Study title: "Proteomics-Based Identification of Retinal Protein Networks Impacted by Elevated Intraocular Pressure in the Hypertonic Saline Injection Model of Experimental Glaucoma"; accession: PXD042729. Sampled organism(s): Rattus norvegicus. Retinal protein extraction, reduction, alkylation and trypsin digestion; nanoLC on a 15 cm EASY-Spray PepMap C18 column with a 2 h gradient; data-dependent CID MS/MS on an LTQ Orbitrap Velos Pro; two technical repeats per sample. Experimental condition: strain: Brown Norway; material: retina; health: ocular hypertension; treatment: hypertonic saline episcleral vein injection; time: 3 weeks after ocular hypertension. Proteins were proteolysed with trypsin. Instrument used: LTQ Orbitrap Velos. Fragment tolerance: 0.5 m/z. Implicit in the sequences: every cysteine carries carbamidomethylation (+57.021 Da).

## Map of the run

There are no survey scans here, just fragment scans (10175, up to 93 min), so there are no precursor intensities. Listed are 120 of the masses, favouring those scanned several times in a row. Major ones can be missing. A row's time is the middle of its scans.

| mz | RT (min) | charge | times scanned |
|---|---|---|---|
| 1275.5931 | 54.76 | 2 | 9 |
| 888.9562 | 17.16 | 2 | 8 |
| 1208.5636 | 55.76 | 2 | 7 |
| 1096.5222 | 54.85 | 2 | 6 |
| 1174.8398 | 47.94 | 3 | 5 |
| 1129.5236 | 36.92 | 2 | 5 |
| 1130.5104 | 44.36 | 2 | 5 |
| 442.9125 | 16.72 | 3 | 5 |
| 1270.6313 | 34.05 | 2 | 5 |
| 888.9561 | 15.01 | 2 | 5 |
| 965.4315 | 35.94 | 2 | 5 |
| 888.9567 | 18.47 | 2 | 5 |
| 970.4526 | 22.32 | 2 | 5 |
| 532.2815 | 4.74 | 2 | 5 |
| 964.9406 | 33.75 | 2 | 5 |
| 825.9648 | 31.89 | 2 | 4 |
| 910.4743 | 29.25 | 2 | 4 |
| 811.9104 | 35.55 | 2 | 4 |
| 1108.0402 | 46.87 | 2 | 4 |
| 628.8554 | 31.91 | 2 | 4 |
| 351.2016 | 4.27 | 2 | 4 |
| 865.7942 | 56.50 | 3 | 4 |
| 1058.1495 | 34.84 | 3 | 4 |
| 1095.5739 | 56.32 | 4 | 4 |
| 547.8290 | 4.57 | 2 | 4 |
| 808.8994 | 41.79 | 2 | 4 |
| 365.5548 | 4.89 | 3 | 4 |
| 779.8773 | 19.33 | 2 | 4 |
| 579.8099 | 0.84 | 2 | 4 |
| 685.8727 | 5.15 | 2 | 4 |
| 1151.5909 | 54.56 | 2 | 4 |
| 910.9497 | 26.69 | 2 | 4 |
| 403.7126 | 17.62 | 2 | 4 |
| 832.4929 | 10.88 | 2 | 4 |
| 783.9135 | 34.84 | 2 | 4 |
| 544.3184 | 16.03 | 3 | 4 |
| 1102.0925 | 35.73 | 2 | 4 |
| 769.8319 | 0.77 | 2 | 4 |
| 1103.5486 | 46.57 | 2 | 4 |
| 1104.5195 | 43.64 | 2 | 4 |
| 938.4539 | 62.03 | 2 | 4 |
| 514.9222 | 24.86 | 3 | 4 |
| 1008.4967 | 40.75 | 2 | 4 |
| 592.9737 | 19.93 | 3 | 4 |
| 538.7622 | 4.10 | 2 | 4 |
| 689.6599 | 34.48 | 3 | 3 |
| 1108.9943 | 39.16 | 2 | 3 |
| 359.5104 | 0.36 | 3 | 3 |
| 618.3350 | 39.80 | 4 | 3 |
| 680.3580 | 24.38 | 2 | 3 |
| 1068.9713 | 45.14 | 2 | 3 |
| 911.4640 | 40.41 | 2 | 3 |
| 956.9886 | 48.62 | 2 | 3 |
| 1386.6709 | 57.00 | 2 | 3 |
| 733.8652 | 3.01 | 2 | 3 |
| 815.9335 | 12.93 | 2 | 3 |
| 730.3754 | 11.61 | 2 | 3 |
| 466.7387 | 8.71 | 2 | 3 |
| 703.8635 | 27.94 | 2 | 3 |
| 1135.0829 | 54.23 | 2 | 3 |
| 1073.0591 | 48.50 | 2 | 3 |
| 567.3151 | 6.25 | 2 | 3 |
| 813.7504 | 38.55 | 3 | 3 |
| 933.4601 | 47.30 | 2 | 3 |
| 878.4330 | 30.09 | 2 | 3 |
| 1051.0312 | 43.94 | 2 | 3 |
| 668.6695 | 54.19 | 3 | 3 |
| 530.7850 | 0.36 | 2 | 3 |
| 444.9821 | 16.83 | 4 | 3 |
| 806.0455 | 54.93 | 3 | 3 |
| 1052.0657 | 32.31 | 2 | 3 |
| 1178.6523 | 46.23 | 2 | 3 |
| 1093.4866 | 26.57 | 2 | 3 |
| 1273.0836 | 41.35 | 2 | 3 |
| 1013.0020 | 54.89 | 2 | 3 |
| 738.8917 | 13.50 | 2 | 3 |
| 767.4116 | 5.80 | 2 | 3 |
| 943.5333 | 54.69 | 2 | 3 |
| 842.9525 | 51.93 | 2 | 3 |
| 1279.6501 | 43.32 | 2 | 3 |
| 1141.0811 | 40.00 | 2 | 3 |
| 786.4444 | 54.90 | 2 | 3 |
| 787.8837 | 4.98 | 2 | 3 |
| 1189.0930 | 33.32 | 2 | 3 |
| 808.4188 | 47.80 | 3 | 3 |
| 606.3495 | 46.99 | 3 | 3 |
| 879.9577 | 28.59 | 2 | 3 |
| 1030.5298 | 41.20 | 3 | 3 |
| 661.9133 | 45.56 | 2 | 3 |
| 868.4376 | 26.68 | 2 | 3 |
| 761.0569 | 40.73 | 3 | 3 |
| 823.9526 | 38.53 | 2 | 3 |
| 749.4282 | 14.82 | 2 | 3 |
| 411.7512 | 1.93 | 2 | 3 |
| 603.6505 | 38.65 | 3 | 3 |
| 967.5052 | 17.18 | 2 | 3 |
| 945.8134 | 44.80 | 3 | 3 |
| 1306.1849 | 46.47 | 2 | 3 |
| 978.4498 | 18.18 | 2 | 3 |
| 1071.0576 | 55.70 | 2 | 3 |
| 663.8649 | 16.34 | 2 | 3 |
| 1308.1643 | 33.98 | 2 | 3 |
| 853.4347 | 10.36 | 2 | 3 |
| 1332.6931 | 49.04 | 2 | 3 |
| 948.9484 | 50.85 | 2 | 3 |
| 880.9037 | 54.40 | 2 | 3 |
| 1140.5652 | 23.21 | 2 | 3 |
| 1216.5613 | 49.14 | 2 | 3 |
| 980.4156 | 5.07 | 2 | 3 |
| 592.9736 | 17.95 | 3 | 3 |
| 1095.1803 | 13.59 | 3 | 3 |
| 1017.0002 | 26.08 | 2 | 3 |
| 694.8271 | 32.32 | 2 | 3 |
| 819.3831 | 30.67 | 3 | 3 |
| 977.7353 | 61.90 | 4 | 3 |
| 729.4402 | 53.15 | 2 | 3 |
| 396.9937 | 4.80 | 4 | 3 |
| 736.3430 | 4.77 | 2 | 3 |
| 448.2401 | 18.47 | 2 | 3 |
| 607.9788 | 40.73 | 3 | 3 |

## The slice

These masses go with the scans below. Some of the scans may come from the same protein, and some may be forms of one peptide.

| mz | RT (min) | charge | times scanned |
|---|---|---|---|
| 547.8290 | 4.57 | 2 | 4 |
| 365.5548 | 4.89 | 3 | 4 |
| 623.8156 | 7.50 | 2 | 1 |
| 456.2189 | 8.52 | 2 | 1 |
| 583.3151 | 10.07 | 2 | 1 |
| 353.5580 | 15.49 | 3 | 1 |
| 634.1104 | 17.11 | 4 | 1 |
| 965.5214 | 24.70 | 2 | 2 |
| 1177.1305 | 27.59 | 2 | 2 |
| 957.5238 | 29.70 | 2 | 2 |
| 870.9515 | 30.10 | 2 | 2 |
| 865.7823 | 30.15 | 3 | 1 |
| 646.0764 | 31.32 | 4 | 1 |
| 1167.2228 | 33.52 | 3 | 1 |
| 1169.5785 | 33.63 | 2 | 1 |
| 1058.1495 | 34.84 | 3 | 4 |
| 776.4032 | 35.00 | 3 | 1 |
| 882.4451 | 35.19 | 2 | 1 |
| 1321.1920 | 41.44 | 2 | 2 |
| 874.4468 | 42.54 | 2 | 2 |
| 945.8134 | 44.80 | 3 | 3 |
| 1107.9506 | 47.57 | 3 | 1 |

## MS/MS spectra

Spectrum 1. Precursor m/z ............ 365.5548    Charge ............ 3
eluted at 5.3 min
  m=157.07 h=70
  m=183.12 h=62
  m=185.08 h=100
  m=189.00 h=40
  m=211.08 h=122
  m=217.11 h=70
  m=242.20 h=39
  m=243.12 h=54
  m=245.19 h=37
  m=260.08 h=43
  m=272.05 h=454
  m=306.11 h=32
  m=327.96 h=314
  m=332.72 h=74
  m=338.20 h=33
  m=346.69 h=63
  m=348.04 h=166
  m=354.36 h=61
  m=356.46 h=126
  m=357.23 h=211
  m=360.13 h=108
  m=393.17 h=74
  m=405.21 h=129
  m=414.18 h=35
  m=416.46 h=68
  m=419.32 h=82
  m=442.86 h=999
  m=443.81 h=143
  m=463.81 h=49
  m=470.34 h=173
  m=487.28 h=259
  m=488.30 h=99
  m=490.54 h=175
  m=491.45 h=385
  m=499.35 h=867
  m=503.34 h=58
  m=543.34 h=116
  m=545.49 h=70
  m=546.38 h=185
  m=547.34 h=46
Peak annotations:
442.86,y8^2+
491.45,y9^2+
327.96,y9^3+
211.08,b2
405.21,b4
470.34,b9^2+
183.12,a2
Possible sequences:
1) IPPPLVHGKH [85%]
From: Creatine kinase U-type, mitochondrial (Ckmt1, P25809)

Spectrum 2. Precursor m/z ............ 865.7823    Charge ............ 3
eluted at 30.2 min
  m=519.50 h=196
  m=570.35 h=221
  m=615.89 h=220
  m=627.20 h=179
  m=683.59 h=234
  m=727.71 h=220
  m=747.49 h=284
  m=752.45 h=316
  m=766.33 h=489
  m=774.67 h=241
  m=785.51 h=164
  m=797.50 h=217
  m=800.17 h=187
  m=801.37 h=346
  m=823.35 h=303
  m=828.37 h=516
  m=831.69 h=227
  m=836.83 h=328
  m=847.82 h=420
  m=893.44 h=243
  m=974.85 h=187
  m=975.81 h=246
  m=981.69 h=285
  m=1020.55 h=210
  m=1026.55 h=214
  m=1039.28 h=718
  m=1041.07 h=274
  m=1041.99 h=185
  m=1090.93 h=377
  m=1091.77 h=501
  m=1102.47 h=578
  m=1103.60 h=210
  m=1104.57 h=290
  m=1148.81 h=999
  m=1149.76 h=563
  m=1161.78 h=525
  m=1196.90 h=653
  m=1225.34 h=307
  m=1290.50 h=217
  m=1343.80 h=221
Peak annotations:
519.50,y5
1102.47,y9
615.89,y10^2+
1343.80,y11
797.50,y13^2+
1090.93,y18^2+
1148.81,y19^2+
766.33,y19^3+
828.37,y20^3+
570.35,b9^2+
627.20,b10^2+
683.59,b11^2+
747.49,b12^2+
893.44,b14^2+
974.85,b15^2+
1039.28,b16^2+
774.67,b18^3+
1196.90,b19^2+
1225.34,b20^2+
1103.60,y9 13C
Possible sequences:
1) IWDTTQKEHILKYEYQPFAGK [99%]
From: WD repeat-containing protein 1 (Wdr1, Q5RKI0)

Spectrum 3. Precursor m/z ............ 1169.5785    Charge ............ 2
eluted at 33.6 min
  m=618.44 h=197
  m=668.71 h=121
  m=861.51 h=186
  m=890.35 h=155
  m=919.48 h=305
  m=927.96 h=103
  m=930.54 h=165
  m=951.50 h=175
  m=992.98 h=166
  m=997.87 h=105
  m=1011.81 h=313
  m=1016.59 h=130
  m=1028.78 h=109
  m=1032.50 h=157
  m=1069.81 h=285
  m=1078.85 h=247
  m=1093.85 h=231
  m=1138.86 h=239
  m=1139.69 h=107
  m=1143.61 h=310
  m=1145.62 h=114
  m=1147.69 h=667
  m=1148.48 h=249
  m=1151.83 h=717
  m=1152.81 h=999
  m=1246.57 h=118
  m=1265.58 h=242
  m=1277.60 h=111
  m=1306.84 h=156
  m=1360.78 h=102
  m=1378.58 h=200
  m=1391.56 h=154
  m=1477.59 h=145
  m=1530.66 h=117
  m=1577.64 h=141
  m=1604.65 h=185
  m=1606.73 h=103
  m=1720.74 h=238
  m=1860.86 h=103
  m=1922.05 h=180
Peak annotations:
919.48,y8
1032.50,y9
1378.58,y12
1477.59,y13
1606.73,y14
1720.74,y15
618.44,b5
861.51,b7
1306.84,b11
1604.65,b14
1922.05,b17
1145.62,y10-H2O
1246.57,y11-H2O
1360.78,y12-H2O
1011.81,y17-H2O^2+
Possible sequences:
1) LGQYRNEVNTMLGQSTEELR [90%]
From: Apolipoprotein E (Apoe, P02650)

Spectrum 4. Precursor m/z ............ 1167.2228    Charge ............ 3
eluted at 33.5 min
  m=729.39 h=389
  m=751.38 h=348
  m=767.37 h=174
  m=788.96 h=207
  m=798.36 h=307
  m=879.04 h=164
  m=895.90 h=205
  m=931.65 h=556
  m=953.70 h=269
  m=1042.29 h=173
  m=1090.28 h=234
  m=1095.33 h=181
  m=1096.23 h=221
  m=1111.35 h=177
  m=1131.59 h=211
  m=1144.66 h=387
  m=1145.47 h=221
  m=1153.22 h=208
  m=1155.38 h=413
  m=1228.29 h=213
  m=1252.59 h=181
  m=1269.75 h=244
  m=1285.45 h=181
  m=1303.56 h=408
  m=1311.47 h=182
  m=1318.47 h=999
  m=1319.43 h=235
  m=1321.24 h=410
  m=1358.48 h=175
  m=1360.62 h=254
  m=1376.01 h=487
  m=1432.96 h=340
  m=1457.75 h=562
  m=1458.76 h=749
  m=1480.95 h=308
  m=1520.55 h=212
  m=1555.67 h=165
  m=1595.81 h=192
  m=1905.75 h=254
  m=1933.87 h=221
Peak annotations:
931.65,y10
1131.59,y12
1303.56,y14
1360.62,y15
1457.75,y16
729.39,y16^2+
798.36,y17^2+
1095.33,y23^2+
1269.75,y26^2+
1318.47,y27^2+
1432.96,y29^2+
751.38,b6
1311.47,b11
1905.75,b17
953.70,b17^2+
1285.45,b24^2+
788.96,y17-H2O^2+
1520.55,b13-NH3
1090.28,b20-H2O^2+
Possible sequences:
1) KCFSIDNPGYEPEVVAVHPGGDTVAVGGSDGNVR [90%]
From: WD repeat-containing protein 1 (Wdr1, Q5RKI0)

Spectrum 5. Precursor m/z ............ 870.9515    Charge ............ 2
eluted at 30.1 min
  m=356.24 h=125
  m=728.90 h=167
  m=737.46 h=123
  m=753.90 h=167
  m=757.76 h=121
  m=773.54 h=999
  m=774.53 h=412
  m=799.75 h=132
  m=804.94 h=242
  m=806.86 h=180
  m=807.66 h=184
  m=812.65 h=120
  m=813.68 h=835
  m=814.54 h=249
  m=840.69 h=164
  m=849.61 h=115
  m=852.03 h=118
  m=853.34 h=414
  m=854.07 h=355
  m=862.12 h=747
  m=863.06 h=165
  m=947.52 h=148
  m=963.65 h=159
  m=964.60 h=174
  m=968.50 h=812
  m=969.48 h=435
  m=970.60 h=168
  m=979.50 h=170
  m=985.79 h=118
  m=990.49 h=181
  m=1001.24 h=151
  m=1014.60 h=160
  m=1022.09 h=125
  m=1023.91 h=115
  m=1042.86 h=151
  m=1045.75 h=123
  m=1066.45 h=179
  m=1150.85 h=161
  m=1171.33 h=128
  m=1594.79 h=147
Peak annotations:
773.54,y8
813.68,y15^2+
853.34,b7
968.50,b8
1594.79,b15
862.12,precursor-H2O^2+
774.53,y8 13C
969.48,b8 13C
Possible sequences:
1) DREGFFTN[Deamidated]GLTLGGKK [40%]
From: Profilin-2 (Pfn2, Q9EPC6), if the peptide is right

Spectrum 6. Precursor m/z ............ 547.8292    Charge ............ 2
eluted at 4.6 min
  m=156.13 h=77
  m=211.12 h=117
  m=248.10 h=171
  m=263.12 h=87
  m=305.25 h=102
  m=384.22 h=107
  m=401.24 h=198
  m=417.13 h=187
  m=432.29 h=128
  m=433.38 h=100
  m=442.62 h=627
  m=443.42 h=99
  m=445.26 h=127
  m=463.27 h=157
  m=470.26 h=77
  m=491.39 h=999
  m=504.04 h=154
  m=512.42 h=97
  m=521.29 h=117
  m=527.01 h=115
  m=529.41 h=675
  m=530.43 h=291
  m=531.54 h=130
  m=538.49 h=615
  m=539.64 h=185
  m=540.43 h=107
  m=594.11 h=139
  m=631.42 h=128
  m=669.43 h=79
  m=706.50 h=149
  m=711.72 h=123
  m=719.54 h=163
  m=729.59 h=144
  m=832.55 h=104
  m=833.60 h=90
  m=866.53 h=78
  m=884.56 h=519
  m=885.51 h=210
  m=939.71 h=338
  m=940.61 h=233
Same neutral mass as scan 1, in a different charge state. Recurring here: scan 1's b2, b9^2+, y8^2+ and y9^2+.
Peak annotations:
156.13,y1
884.56,y8
442.62,y8^2+
491.39,y9^2+
211.12,b2
939.71,b9
470.26,b9^2+
866.53,y8-H2O
538.49,precursor-H2O^2+
885.51,y8 13C
940.61,b9 13C
Possible sequences:
1) IPPPLVHGKH [85%]
From: Creatine kinase U-type, mitochondrial (Ckmt1, P25809)

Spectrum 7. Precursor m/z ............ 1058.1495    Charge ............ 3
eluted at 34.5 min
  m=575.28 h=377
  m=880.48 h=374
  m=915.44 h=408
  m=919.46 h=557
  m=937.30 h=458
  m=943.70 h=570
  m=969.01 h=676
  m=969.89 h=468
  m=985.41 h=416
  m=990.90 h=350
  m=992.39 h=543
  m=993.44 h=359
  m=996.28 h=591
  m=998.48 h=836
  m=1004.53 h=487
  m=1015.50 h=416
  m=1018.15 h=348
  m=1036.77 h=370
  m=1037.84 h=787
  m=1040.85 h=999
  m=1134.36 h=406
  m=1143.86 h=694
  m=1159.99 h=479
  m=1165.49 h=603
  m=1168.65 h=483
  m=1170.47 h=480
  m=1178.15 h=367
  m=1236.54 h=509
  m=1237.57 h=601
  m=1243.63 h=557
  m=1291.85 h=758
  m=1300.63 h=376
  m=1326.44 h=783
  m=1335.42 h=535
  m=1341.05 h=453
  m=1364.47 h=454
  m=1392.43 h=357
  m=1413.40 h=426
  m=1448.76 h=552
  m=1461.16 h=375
Peak annotations:
575.28,y5
1165.49,y10
1236.54,y11
1143.86,y23^2+
1364.47,b13
969.01,b21^2+
1004.53,b22^2+
1168.65,b25^2+
1392.43,b29^2+
1461.16,b30^2+
1335.42,y27^2+ or b28^2+
Possible sequences:
1) AEMN[Deamidated]GLAAQGKYEGSGDGGAAAQSLYVANHAY [35%]
2) AEMNGLAAQ[Deamidated]GKYEGSGDGGAAAQSLYVANHAY [15%]
From: Fructose-bisphosphate aldolase C (Aldoc, P09117), if the peptide is right

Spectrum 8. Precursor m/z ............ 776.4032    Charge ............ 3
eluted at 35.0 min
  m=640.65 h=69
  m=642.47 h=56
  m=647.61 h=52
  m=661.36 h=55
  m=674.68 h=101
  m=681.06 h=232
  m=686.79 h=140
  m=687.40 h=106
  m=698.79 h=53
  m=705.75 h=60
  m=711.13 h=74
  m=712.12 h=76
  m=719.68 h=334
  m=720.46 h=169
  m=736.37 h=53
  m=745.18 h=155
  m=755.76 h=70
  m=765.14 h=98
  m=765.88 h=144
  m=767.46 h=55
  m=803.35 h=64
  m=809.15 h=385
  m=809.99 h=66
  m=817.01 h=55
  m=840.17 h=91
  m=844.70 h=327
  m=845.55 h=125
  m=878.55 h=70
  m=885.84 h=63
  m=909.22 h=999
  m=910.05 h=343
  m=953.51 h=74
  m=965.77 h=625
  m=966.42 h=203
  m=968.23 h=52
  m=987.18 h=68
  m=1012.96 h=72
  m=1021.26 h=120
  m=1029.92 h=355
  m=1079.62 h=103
Peak annotations:
765.88,y13^2+
809.15,y14^2+
844.70,y15^2+
909.22,y16^2+
965.77,y17^2+
1029.92,y18^2+
686.79,y18^3+
719.68,y19^3+
1012.96,b19^2+
878.55,b9-NH3
Possible sequences:
1) VAVQLEASPDFLAAPEEKEQR [90%]
From: Alpha-2-macroglobulin (A2m, P06238)

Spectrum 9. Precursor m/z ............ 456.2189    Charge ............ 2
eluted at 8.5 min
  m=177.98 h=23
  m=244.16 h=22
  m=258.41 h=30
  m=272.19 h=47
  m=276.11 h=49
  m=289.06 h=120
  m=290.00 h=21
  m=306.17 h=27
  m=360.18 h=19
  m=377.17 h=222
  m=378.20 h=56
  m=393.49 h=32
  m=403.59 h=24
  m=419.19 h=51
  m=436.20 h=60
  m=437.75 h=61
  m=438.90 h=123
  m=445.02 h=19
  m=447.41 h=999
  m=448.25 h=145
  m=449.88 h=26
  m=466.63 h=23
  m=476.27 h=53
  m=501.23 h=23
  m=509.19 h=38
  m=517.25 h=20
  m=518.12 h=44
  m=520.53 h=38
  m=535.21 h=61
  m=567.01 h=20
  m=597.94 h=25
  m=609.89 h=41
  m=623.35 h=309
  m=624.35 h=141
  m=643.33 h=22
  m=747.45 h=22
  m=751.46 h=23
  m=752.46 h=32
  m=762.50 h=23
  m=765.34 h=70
Peak annotations:
276.11,y2
377.17,y3
476.27,y4
623.35,y5
751.46,y6
289.06,b2
436.20,b3
535.21,b4
765.34,b6
360.18,y3-NH3
272.19,b2-NH3
419.19,b3-NH3
517.25,b4-H2O
518.12,b4-NH3
447.41,precursor-H2O^2+
378.20,y3 13C
624.35,y5 13C
Possible sequences:
1) CQFVTEK [99%]
From: Fructose-bisphosphate aldolase C (Aldoc, P09117)

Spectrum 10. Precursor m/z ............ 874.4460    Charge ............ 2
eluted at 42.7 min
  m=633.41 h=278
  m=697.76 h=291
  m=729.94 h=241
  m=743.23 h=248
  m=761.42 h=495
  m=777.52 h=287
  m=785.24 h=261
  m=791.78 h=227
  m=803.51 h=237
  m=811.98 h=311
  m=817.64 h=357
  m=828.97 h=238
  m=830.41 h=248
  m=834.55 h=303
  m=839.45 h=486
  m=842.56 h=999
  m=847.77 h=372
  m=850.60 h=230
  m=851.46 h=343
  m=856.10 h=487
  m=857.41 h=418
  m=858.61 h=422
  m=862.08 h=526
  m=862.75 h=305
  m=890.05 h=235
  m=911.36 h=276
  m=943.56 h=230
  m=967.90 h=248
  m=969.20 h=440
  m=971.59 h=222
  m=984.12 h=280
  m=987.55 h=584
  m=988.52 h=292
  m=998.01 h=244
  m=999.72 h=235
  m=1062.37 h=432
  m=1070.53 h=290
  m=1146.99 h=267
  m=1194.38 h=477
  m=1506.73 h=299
Peak annotations:
777.52,y6
987.55,y8
1506.73,y12
761.42,b6
858.61,b7
971.59,b8
1070.53,b9
743.23,b6-H2O
943.56,a8
988.52,y8 13C
Possible sequences:
1) IKGWFEPLVEDMQR [90%]
From: Apolipoprotein E (Apoe, P02650)

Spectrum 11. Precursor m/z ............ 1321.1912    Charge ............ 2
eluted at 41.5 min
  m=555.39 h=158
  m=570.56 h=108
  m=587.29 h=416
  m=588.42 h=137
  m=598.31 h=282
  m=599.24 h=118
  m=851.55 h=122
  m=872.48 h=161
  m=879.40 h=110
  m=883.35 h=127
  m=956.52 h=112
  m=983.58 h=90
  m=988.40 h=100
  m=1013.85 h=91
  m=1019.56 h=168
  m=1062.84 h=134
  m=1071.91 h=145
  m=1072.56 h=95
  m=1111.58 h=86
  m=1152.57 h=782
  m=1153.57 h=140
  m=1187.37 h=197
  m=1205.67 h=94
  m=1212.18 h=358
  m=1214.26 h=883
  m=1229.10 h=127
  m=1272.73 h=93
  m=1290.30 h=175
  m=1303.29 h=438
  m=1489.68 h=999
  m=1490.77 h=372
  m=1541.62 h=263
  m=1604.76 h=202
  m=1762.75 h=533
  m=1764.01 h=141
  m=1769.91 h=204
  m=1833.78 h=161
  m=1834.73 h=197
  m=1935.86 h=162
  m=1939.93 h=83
Peak annotations:
587.29,y5
872.48,y8
1489.68,y14
1604.76,y15
1762.75,y17
1833.78,y18
1071.91,y21^2+
1214.26,y24^2+
598.31,b6
879.40,b9
1152.57,b12
1769.91,b18
1939.93,b20
1019.56,b11-H2O
851.55,a9
588.42,y5 13C
599.24,b6 13C
1153.57,b12 13C
1490.77,y14 13C
1834.73,y18 13C
Possible sequences:
1) VDKGVVPLAGTDGETTTQGLDGLLER [90%]
From: Fructose-bisphosphate aldolase C (Aldoc, P09117)

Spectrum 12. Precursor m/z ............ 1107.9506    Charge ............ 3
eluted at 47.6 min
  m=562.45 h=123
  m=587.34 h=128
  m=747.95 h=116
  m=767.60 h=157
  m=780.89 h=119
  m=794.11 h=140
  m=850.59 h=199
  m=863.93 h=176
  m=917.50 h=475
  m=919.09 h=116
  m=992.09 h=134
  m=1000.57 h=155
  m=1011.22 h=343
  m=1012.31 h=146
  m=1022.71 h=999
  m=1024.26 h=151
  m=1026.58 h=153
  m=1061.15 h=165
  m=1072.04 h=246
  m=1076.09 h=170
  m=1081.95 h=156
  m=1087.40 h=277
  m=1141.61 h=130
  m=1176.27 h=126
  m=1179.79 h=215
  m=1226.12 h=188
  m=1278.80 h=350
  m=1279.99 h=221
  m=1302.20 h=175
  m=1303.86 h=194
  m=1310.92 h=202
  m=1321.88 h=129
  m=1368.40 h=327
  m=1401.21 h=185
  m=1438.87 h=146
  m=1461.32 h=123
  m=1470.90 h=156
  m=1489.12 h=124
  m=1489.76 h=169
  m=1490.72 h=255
Against scan 11, the neutral mass is about 680.46 Da heavier. Shared peaks include that scan's y5, y14 and y21^2+. Shifted by that mass: scan 11's b6 to 1278.80 (b13 here).
Peak annotations:
587.34,y5
1000.57,y9
1489.76,y14
917.50,y18^2+
1022.71,y20^2+
1072.04,y21^2+
1179.79,b12
1278.80,b13
780.89,b16^2+
1226.12,b25^2+
1310.92,b27^2+
1368.40,b28^2+
1461.32,y29-H2O^2+
850.59,b18-H2O^2+
1302.20,b27-NH3^2+ or b27-H2O^2+
1279.99,b13 13C
Possible sequences:
1) GILVGIKVDKGVVPLAGTDGETTTQGLDGLLER [90%]
From: Fructose-bisphosphate aldolase C (Aldoc, P09117)

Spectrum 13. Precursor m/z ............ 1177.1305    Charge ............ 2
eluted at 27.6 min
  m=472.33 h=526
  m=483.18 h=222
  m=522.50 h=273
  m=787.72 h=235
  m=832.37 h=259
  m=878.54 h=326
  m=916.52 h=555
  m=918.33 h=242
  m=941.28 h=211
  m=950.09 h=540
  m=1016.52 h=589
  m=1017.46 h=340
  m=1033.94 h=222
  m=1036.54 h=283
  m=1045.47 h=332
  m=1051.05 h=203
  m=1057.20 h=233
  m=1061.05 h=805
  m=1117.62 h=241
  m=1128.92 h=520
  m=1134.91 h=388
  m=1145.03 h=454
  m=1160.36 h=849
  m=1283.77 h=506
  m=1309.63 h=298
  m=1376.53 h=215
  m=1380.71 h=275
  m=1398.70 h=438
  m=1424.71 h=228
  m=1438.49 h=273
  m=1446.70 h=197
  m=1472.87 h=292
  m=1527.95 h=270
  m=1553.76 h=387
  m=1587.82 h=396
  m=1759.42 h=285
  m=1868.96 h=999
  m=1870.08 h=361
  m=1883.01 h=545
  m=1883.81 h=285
Peak annotations:
472.33,y4
916.52,y8
1587.82,y14
1868.96,y17
1016.52,y18^2+
1128.92,y20^2+
1309.63,b12
1051.05,y19-H2O^2+
1870.08,y17 13C
Possible sequences:
1) PHSYPALSAEQKKELSDIALR [90%]
From: Fructose-bisphosphate aldolase C (Aldoc, P09117)

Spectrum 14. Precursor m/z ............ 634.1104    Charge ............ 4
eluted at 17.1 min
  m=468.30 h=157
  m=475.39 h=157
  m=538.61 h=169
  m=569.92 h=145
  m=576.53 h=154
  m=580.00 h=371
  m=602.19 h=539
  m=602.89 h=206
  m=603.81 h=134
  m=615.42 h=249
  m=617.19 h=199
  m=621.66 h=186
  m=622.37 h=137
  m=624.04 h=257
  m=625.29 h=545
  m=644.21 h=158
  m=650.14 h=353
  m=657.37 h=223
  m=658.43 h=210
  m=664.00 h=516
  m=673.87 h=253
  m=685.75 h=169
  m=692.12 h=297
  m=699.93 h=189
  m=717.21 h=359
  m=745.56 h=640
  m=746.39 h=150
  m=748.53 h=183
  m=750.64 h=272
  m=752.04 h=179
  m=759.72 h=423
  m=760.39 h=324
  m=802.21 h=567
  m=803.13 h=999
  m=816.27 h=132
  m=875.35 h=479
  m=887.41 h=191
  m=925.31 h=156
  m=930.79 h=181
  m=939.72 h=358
Peak annotations:
657.37,y6
580.00,y10^2+
752.04,y13^2+
816.27,y14^2+
925.31,y16^2+
617.19,y16^3+
650.14,y17^3+
875.35,b15^2+
644.21,y11^2+ or y17-H2O^3+
Possible sequences:
1) KKESLVFAQTDKPIYKPGQTVR [99%]
From: Alpha-2-macroglobulin (A2m, P06238)

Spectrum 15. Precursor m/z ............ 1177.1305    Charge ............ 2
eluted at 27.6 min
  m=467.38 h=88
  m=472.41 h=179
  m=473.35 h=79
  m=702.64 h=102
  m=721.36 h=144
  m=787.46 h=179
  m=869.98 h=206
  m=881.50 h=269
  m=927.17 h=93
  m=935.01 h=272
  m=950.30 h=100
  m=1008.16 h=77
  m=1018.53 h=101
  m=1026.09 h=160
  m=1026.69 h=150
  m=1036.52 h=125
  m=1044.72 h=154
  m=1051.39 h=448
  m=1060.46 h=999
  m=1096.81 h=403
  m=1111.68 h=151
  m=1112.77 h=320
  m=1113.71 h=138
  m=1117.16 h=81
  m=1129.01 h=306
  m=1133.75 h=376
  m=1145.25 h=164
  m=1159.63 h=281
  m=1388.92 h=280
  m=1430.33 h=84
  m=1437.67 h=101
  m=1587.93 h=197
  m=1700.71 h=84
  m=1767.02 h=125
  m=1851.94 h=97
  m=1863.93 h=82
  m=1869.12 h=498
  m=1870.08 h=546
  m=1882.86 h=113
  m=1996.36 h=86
The same precursor as scan 13 and at about the same time. The peaks in common include scan 13's y4, y14, y17 and y20^2+.
Peak annotations:
472.41,y4
787.46,y7
1044.72,y9
1587.93,y14
1869.12,y17
935.01,y17^2+
1060.46,y19^2+
1129.01,y20^2+
1437.67,b13
1767.02,b16
1026.69,y9-H2O
1051.39,y19-H2O^2+
467.38,b4-H2O
1863.93,b17-H2O
1870.08,y17 13C
Possible sequences:
1) PHSYPALSAEQKKELSDIALR [99%]
From: Fructose-bisphosphate aldolase C (Aldoc, P09117)

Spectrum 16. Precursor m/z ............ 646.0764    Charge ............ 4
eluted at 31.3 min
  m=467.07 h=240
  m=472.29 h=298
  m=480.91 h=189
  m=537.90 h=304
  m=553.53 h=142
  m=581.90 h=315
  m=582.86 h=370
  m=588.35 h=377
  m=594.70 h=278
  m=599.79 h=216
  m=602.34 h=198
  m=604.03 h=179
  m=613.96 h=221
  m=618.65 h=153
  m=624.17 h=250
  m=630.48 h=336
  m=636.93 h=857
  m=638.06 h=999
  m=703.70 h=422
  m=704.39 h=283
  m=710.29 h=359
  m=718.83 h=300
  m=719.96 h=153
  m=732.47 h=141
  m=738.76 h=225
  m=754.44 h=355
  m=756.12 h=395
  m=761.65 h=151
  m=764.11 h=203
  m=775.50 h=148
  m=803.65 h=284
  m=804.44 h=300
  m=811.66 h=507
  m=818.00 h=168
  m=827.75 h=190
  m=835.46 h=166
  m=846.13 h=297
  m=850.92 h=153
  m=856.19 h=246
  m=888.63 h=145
Peak annotations:
553.53,y9^2+
581.90,y10^2+
703.70,y12^2+
754.44,y13^2+
811.66,y14^2+
732.47,b6
480.91,b8^2+
537.90,b9^2+
588.35,b10^2+
710.29,b12^2+
Possible sequences:
1) LGQYRNEVNTMLGQSTEELRSR [99%]
From: Apolipoprotein E (Apoe, P02650)

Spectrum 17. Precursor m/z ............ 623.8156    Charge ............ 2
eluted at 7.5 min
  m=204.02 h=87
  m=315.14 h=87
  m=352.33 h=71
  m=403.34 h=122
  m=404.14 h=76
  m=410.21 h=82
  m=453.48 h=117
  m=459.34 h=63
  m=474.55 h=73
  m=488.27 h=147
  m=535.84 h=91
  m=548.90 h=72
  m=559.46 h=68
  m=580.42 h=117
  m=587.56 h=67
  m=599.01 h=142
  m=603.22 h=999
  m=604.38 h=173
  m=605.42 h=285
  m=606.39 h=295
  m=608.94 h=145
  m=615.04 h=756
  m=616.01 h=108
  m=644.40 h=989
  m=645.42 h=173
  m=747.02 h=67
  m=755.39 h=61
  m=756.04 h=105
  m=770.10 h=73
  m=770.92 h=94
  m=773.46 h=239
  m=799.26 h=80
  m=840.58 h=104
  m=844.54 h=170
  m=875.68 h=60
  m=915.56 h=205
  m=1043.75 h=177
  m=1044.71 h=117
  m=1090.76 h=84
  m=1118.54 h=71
Peak annotations:
204.02,y2
403.34,y4
474.55,y5
587.56,y6
644.40,y7
1090.76,y11
488.27,b4
603.22,b5
773.46,b7
844.54,b8
915.56,b9
1043.75,b10
315.14,y3-NH3
755.39,b7-H2O
615.04,precursor-H2O^2+
604.38,b5 13C
645.42,y7 13C
1044.71,b10 13C
Possible sequences:
1) RAEMN[Deamidated]GLAAQGK [99%]
From: Fructose-bisphosphate aldolase C (Aldoc, P09117)

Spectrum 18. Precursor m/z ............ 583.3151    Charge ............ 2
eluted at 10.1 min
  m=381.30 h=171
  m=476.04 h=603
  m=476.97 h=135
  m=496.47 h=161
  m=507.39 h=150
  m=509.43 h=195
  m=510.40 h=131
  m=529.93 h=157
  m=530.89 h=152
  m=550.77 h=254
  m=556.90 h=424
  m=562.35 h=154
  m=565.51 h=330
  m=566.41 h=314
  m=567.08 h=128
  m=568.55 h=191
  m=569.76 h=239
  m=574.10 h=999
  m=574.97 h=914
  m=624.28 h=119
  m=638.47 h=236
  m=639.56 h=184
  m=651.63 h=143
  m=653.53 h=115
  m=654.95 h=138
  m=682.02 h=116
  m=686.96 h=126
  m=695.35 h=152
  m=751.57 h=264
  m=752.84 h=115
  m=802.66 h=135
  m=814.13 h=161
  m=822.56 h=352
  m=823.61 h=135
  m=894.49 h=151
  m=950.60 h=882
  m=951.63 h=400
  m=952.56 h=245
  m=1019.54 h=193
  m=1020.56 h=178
Peak annotations:
381.30,y3
509.43,y4
638.47,y5
751.57,y6
822.56,y7
950.60,y9
476.04,y9^2+
1019.54,b10
574.10,precursor-H2O^2+
823.61,y7 13C
951.63,y9 13C
Possible sequences:
1) SQGAALEKYAK [99%]
From: Malate dehydrogenase, cytoplasmic (Mdh1, O88989)

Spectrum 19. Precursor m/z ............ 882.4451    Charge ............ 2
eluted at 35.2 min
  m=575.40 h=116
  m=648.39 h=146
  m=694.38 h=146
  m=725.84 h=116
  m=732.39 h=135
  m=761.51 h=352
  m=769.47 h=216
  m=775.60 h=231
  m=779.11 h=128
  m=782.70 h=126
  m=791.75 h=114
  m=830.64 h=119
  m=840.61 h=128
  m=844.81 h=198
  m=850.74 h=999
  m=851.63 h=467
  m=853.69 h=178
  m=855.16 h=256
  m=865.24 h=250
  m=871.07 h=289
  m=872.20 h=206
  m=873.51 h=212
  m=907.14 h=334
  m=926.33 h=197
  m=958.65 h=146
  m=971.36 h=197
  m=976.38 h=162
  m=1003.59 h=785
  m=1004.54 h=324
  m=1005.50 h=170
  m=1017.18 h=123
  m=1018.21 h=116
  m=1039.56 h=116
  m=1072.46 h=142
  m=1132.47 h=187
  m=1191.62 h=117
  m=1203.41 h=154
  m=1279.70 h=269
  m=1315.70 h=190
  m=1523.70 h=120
Peak annotations:
694.38,y5
1003.59,y8
1132.47,y9
1279.70,y10
761.51,b6
840.61,b7-H2O
873.51,precursor-H2O^2+
1004.54,y8 13C
Possible sequences:
1) IKGWFEPLVEDM[Oxidation]QR [90%]
From: Apolipoprotein E (Apoe, P02650)

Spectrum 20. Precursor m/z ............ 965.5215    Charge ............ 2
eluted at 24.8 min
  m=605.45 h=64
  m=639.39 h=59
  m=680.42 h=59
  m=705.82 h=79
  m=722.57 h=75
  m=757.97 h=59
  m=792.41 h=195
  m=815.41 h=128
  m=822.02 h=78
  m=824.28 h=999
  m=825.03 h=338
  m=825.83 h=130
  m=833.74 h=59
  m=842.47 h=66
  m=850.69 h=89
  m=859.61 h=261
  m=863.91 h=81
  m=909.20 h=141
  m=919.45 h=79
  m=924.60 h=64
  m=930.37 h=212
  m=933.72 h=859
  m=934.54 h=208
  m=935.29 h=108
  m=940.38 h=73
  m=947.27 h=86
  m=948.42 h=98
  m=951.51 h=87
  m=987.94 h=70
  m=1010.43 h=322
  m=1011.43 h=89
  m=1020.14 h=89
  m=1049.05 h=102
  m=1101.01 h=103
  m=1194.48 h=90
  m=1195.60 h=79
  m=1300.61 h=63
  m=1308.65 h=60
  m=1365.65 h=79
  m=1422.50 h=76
Peak annotations:
824.28,y8
1010.43,y10
1194.48,y12
859.61,y18^2+
909.20,y19^2+
605.45,b7-H2O
1011.43,y10 13C
1195.60,y12 13C
Possible sequences:
1) IVAPGKGILAADESVGSM[Oxidation]AK [90%]
From: Fructose-bisphosphate aldolase C (Aldoc, P09117)

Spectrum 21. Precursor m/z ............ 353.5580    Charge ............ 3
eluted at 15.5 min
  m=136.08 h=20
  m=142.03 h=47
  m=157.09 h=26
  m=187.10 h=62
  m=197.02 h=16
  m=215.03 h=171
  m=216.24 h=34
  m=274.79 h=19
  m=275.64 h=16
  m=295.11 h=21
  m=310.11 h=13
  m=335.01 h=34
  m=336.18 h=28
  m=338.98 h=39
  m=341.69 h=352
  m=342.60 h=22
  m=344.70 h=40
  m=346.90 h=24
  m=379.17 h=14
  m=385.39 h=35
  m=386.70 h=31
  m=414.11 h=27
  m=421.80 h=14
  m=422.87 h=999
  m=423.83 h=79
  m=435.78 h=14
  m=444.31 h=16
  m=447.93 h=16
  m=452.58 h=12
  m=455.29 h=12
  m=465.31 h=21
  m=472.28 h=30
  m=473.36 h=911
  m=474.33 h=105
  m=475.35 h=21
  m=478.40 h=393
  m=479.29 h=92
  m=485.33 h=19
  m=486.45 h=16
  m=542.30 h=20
Peak annotations:
422.87,y7^2+
473.36,y8^2+
215.03,b2 or y5^3+
Possible sequences:
1) ITSDRLLIK [80%]
From: Dihydropyrimidinase-related protein 2 (Dpysl2, P47942) (or a close relative), if the peptide is right

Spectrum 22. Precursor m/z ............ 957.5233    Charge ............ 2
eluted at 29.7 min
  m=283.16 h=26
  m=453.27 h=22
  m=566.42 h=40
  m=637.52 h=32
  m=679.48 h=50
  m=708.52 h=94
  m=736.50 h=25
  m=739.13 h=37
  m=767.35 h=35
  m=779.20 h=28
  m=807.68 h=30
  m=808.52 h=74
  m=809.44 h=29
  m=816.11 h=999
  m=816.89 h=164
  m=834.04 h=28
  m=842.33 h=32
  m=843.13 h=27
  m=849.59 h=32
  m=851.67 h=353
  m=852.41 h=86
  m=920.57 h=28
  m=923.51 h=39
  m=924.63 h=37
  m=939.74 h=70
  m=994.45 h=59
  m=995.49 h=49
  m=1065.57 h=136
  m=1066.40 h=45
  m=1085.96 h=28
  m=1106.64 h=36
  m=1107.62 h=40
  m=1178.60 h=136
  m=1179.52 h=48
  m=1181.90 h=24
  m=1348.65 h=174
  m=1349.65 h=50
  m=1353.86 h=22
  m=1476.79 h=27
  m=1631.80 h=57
Against scan 20, this peptide measures about 16.00 Da lighter. Moved by the same mass, divided by the ion's charge: that scan's y8 to 808.52, y10 to 994.45, y12 to 1178.60, y18^2+ to 851.67.
Peak annotations:
679.48,y7
808.52,y8
923.51,y9
994.45,y10
1065.57,y11
1178.60,y12
1348.65,y14
1476.79,y15
739.13,y15^2+
767.35,y16^2+
816.11,y17^2+
851.67,y18^2+
566.42,b6
736.50,b8
849.59,b9
920.57,b10
1106.64,b12
637.52,y13-H2O^2+
708.52,a8
809.44,y8 13C
1066.40,y11 13C
1179.52,y12 13C
1349.65,y14 13C
Possible sequences:
1) IVAPGKGILAADESVGSMAK [99%]
From: Fructose-bisphosphate aldolase C (Aldoc, P09117)

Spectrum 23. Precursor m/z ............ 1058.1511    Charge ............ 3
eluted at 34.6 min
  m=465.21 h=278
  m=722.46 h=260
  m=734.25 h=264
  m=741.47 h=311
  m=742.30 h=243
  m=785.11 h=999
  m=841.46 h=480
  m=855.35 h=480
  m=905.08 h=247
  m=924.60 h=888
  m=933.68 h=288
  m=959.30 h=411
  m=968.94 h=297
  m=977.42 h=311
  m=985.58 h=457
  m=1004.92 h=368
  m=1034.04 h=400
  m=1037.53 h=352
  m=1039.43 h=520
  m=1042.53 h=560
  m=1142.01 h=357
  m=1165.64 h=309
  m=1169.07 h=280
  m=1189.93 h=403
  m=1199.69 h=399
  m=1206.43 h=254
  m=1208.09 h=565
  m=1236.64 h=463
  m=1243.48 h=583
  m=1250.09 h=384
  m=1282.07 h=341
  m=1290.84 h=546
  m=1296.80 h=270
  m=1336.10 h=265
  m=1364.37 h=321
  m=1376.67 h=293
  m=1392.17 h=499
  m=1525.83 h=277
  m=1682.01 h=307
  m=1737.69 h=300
Peak annotations:
1037.53,y9
1165.64,y10
1236.64,y11
905.08,y19^2+
1208.09,y24^2+
1243.48,y25^2+
1336.10,y27^2+
1364.37,y28^2+
1737.69,b18
933.68,b20^2+
968.94,b21^2+
1004.92,b22^2+
1250.09,b26^2+
1392.17,b29^2+
924.60,b20-H2O^2+
Possible sequences:
1) AEMNGLAAQ[Deamidated]GKYEGSGDGGAAAQSLYVANHAY [30%]
2) AEMN[Deamidated]GLAAQGKYEGSGDGGAAAQSLYVANHAY [25%]
From: Fructose-bisphosphate aldolase C (Aldoc, P09117), if the peptide is right

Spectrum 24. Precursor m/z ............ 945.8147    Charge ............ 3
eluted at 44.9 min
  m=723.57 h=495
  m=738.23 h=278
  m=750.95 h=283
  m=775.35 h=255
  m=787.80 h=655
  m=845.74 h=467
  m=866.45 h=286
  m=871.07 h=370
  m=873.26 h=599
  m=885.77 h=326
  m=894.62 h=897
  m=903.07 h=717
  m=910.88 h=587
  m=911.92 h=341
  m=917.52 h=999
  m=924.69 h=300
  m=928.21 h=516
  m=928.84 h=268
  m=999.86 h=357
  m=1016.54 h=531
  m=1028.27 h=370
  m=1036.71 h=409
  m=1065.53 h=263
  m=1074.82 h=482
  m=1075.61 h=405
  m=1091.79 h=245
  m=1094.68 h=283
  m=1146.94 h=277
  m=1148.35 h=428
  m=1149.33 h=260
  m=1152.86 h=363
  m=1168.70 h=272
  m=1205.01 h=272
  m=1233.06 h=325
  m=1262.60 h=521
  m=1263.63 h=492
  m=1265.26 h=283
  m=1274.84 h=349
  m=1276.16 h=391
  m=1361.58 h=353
Peak annotations:
917.52,y8
1016.54,y9
1262.60,y11
1361.58,y12
1233.06,y22^2+
787.80,b15^2+
910.88,b17^2+
1074.82,b20^2+
1152.86,b22^2+
1274.84,b24^2+
1065.53,b20-H2O^2+
738.23,y13^2+ or b14^2+
928.84,y17-H2O^2+ or y17-NH3^2+
1263.63,y11 13C
Possible sequences:
1) SLGLYGKDQKEAALVDMVNDGVEDLR [90%]
From: Glutathione S-transferase P (Gstp1, P04906)

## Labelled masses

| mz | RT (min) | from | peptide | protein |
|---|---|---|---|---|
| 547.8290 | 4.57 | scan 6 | IPPPLVHGKH | Ckmt1 |
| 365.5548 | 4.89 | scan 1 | IPPPLVHGKH | Ckmt1 |
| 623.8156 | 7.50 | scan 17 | RAEMN[Deamidated]GLAAQGK | Aldoc |
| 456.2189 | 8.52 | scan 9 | CQFVTEK | Aldoc |
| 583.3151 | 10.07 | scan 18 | SQGAALEKYAK | Mdh1 |
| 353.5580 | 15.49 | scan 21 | ITSDRLLIK (uncertain) | Dpysl2 (or a close relative), if the peptide is right |
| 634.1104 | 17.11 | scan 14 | KKESLVFAQTDKPIYKPGQTVR | A2m |
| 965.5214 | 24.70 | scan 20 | IVAPGKGILAADESVGSM[Oxidation]AK | Aldoc |
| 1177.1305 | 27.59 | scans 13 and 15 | PHSYPALSAEQKKELSDIALR | Aldoc |
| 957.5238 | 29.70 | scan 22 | IVAPGKGILAADESVGSMAK | Aldoc |
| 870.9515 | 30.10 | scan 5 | DREGFFTN[Deamidated]GLTLGGKK (only a guess) | Pfn2, if the peptide is right |
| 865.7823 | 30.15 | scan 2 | IWDTTQKEHILKYEYQPFAGK | Wdr1 |
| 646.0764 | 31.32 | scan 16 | LGQYRNEVNTMLGQSTEELRSR | Apoe |
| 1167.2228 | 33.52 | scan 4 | KCFSIDNPGYEPEVVAVHPGGDTVAVGGSDGNVR | Wdr1 |
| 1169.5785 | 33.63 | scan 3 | LGQYRNEVNTMLGQSTEELR | Apoe |
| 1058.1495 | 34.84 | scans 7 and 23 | AEMN[Deamidated]GLAAQGKYEGSGDGGAAAQSLYVANHAY (only a guess) | Aldoc, if the peptide is right |
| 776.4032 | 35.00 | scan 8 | VAVQLEASPDFLAAPEEKEQR | A2m |
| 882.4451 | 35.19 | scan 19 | IKGWFEPLVEDM[Oxidation]QR | Apoe |
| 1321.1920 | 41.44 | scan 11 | VDKGVVPLAGTDGETTTQGLDGLLER | Aldoc |
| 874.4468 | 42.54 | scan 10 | IKGWFEPLVEDMQR | Apoe |
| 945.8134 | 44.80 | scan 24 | SLGLYGKDQKEAALVDMVNDGVEDLR | Gstp1 |
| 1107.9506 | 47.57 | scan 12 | GILVGIKVDKGVVPLAGTDGETTTQGLDGLLER | Aldoc |

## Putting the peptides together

- Scans 2 and 4: 2 peptides of WD repeat-containing protein 1 (Wdr1, Q5RKI0). These scans cover residues 84-104 and 437-470 of its 606 residues.
- Scans 3, 10, 16 and 19: 3 peptides of Apolipoprotein E (Apoe, P02650). These scans cover residues 125-146 and 271-284 of its 312 residues.
- Scans 8 and 14: 2 peptides of Alpha-2-macroglobulin (A2m, P06238). These scans cover residues 127-148 and 822-842 of its 1472 residues.
- Scans 9, 11, 12, 13, 15, 17, 20 and 22: 6 peptides of Fructose-bisphosphate aldolase C (Aldoc, P09117). These scans cover residues 2-42, 102-134, 202-208 and 331-342 of its 363 residues. Scans 7 and 23 may belong here too.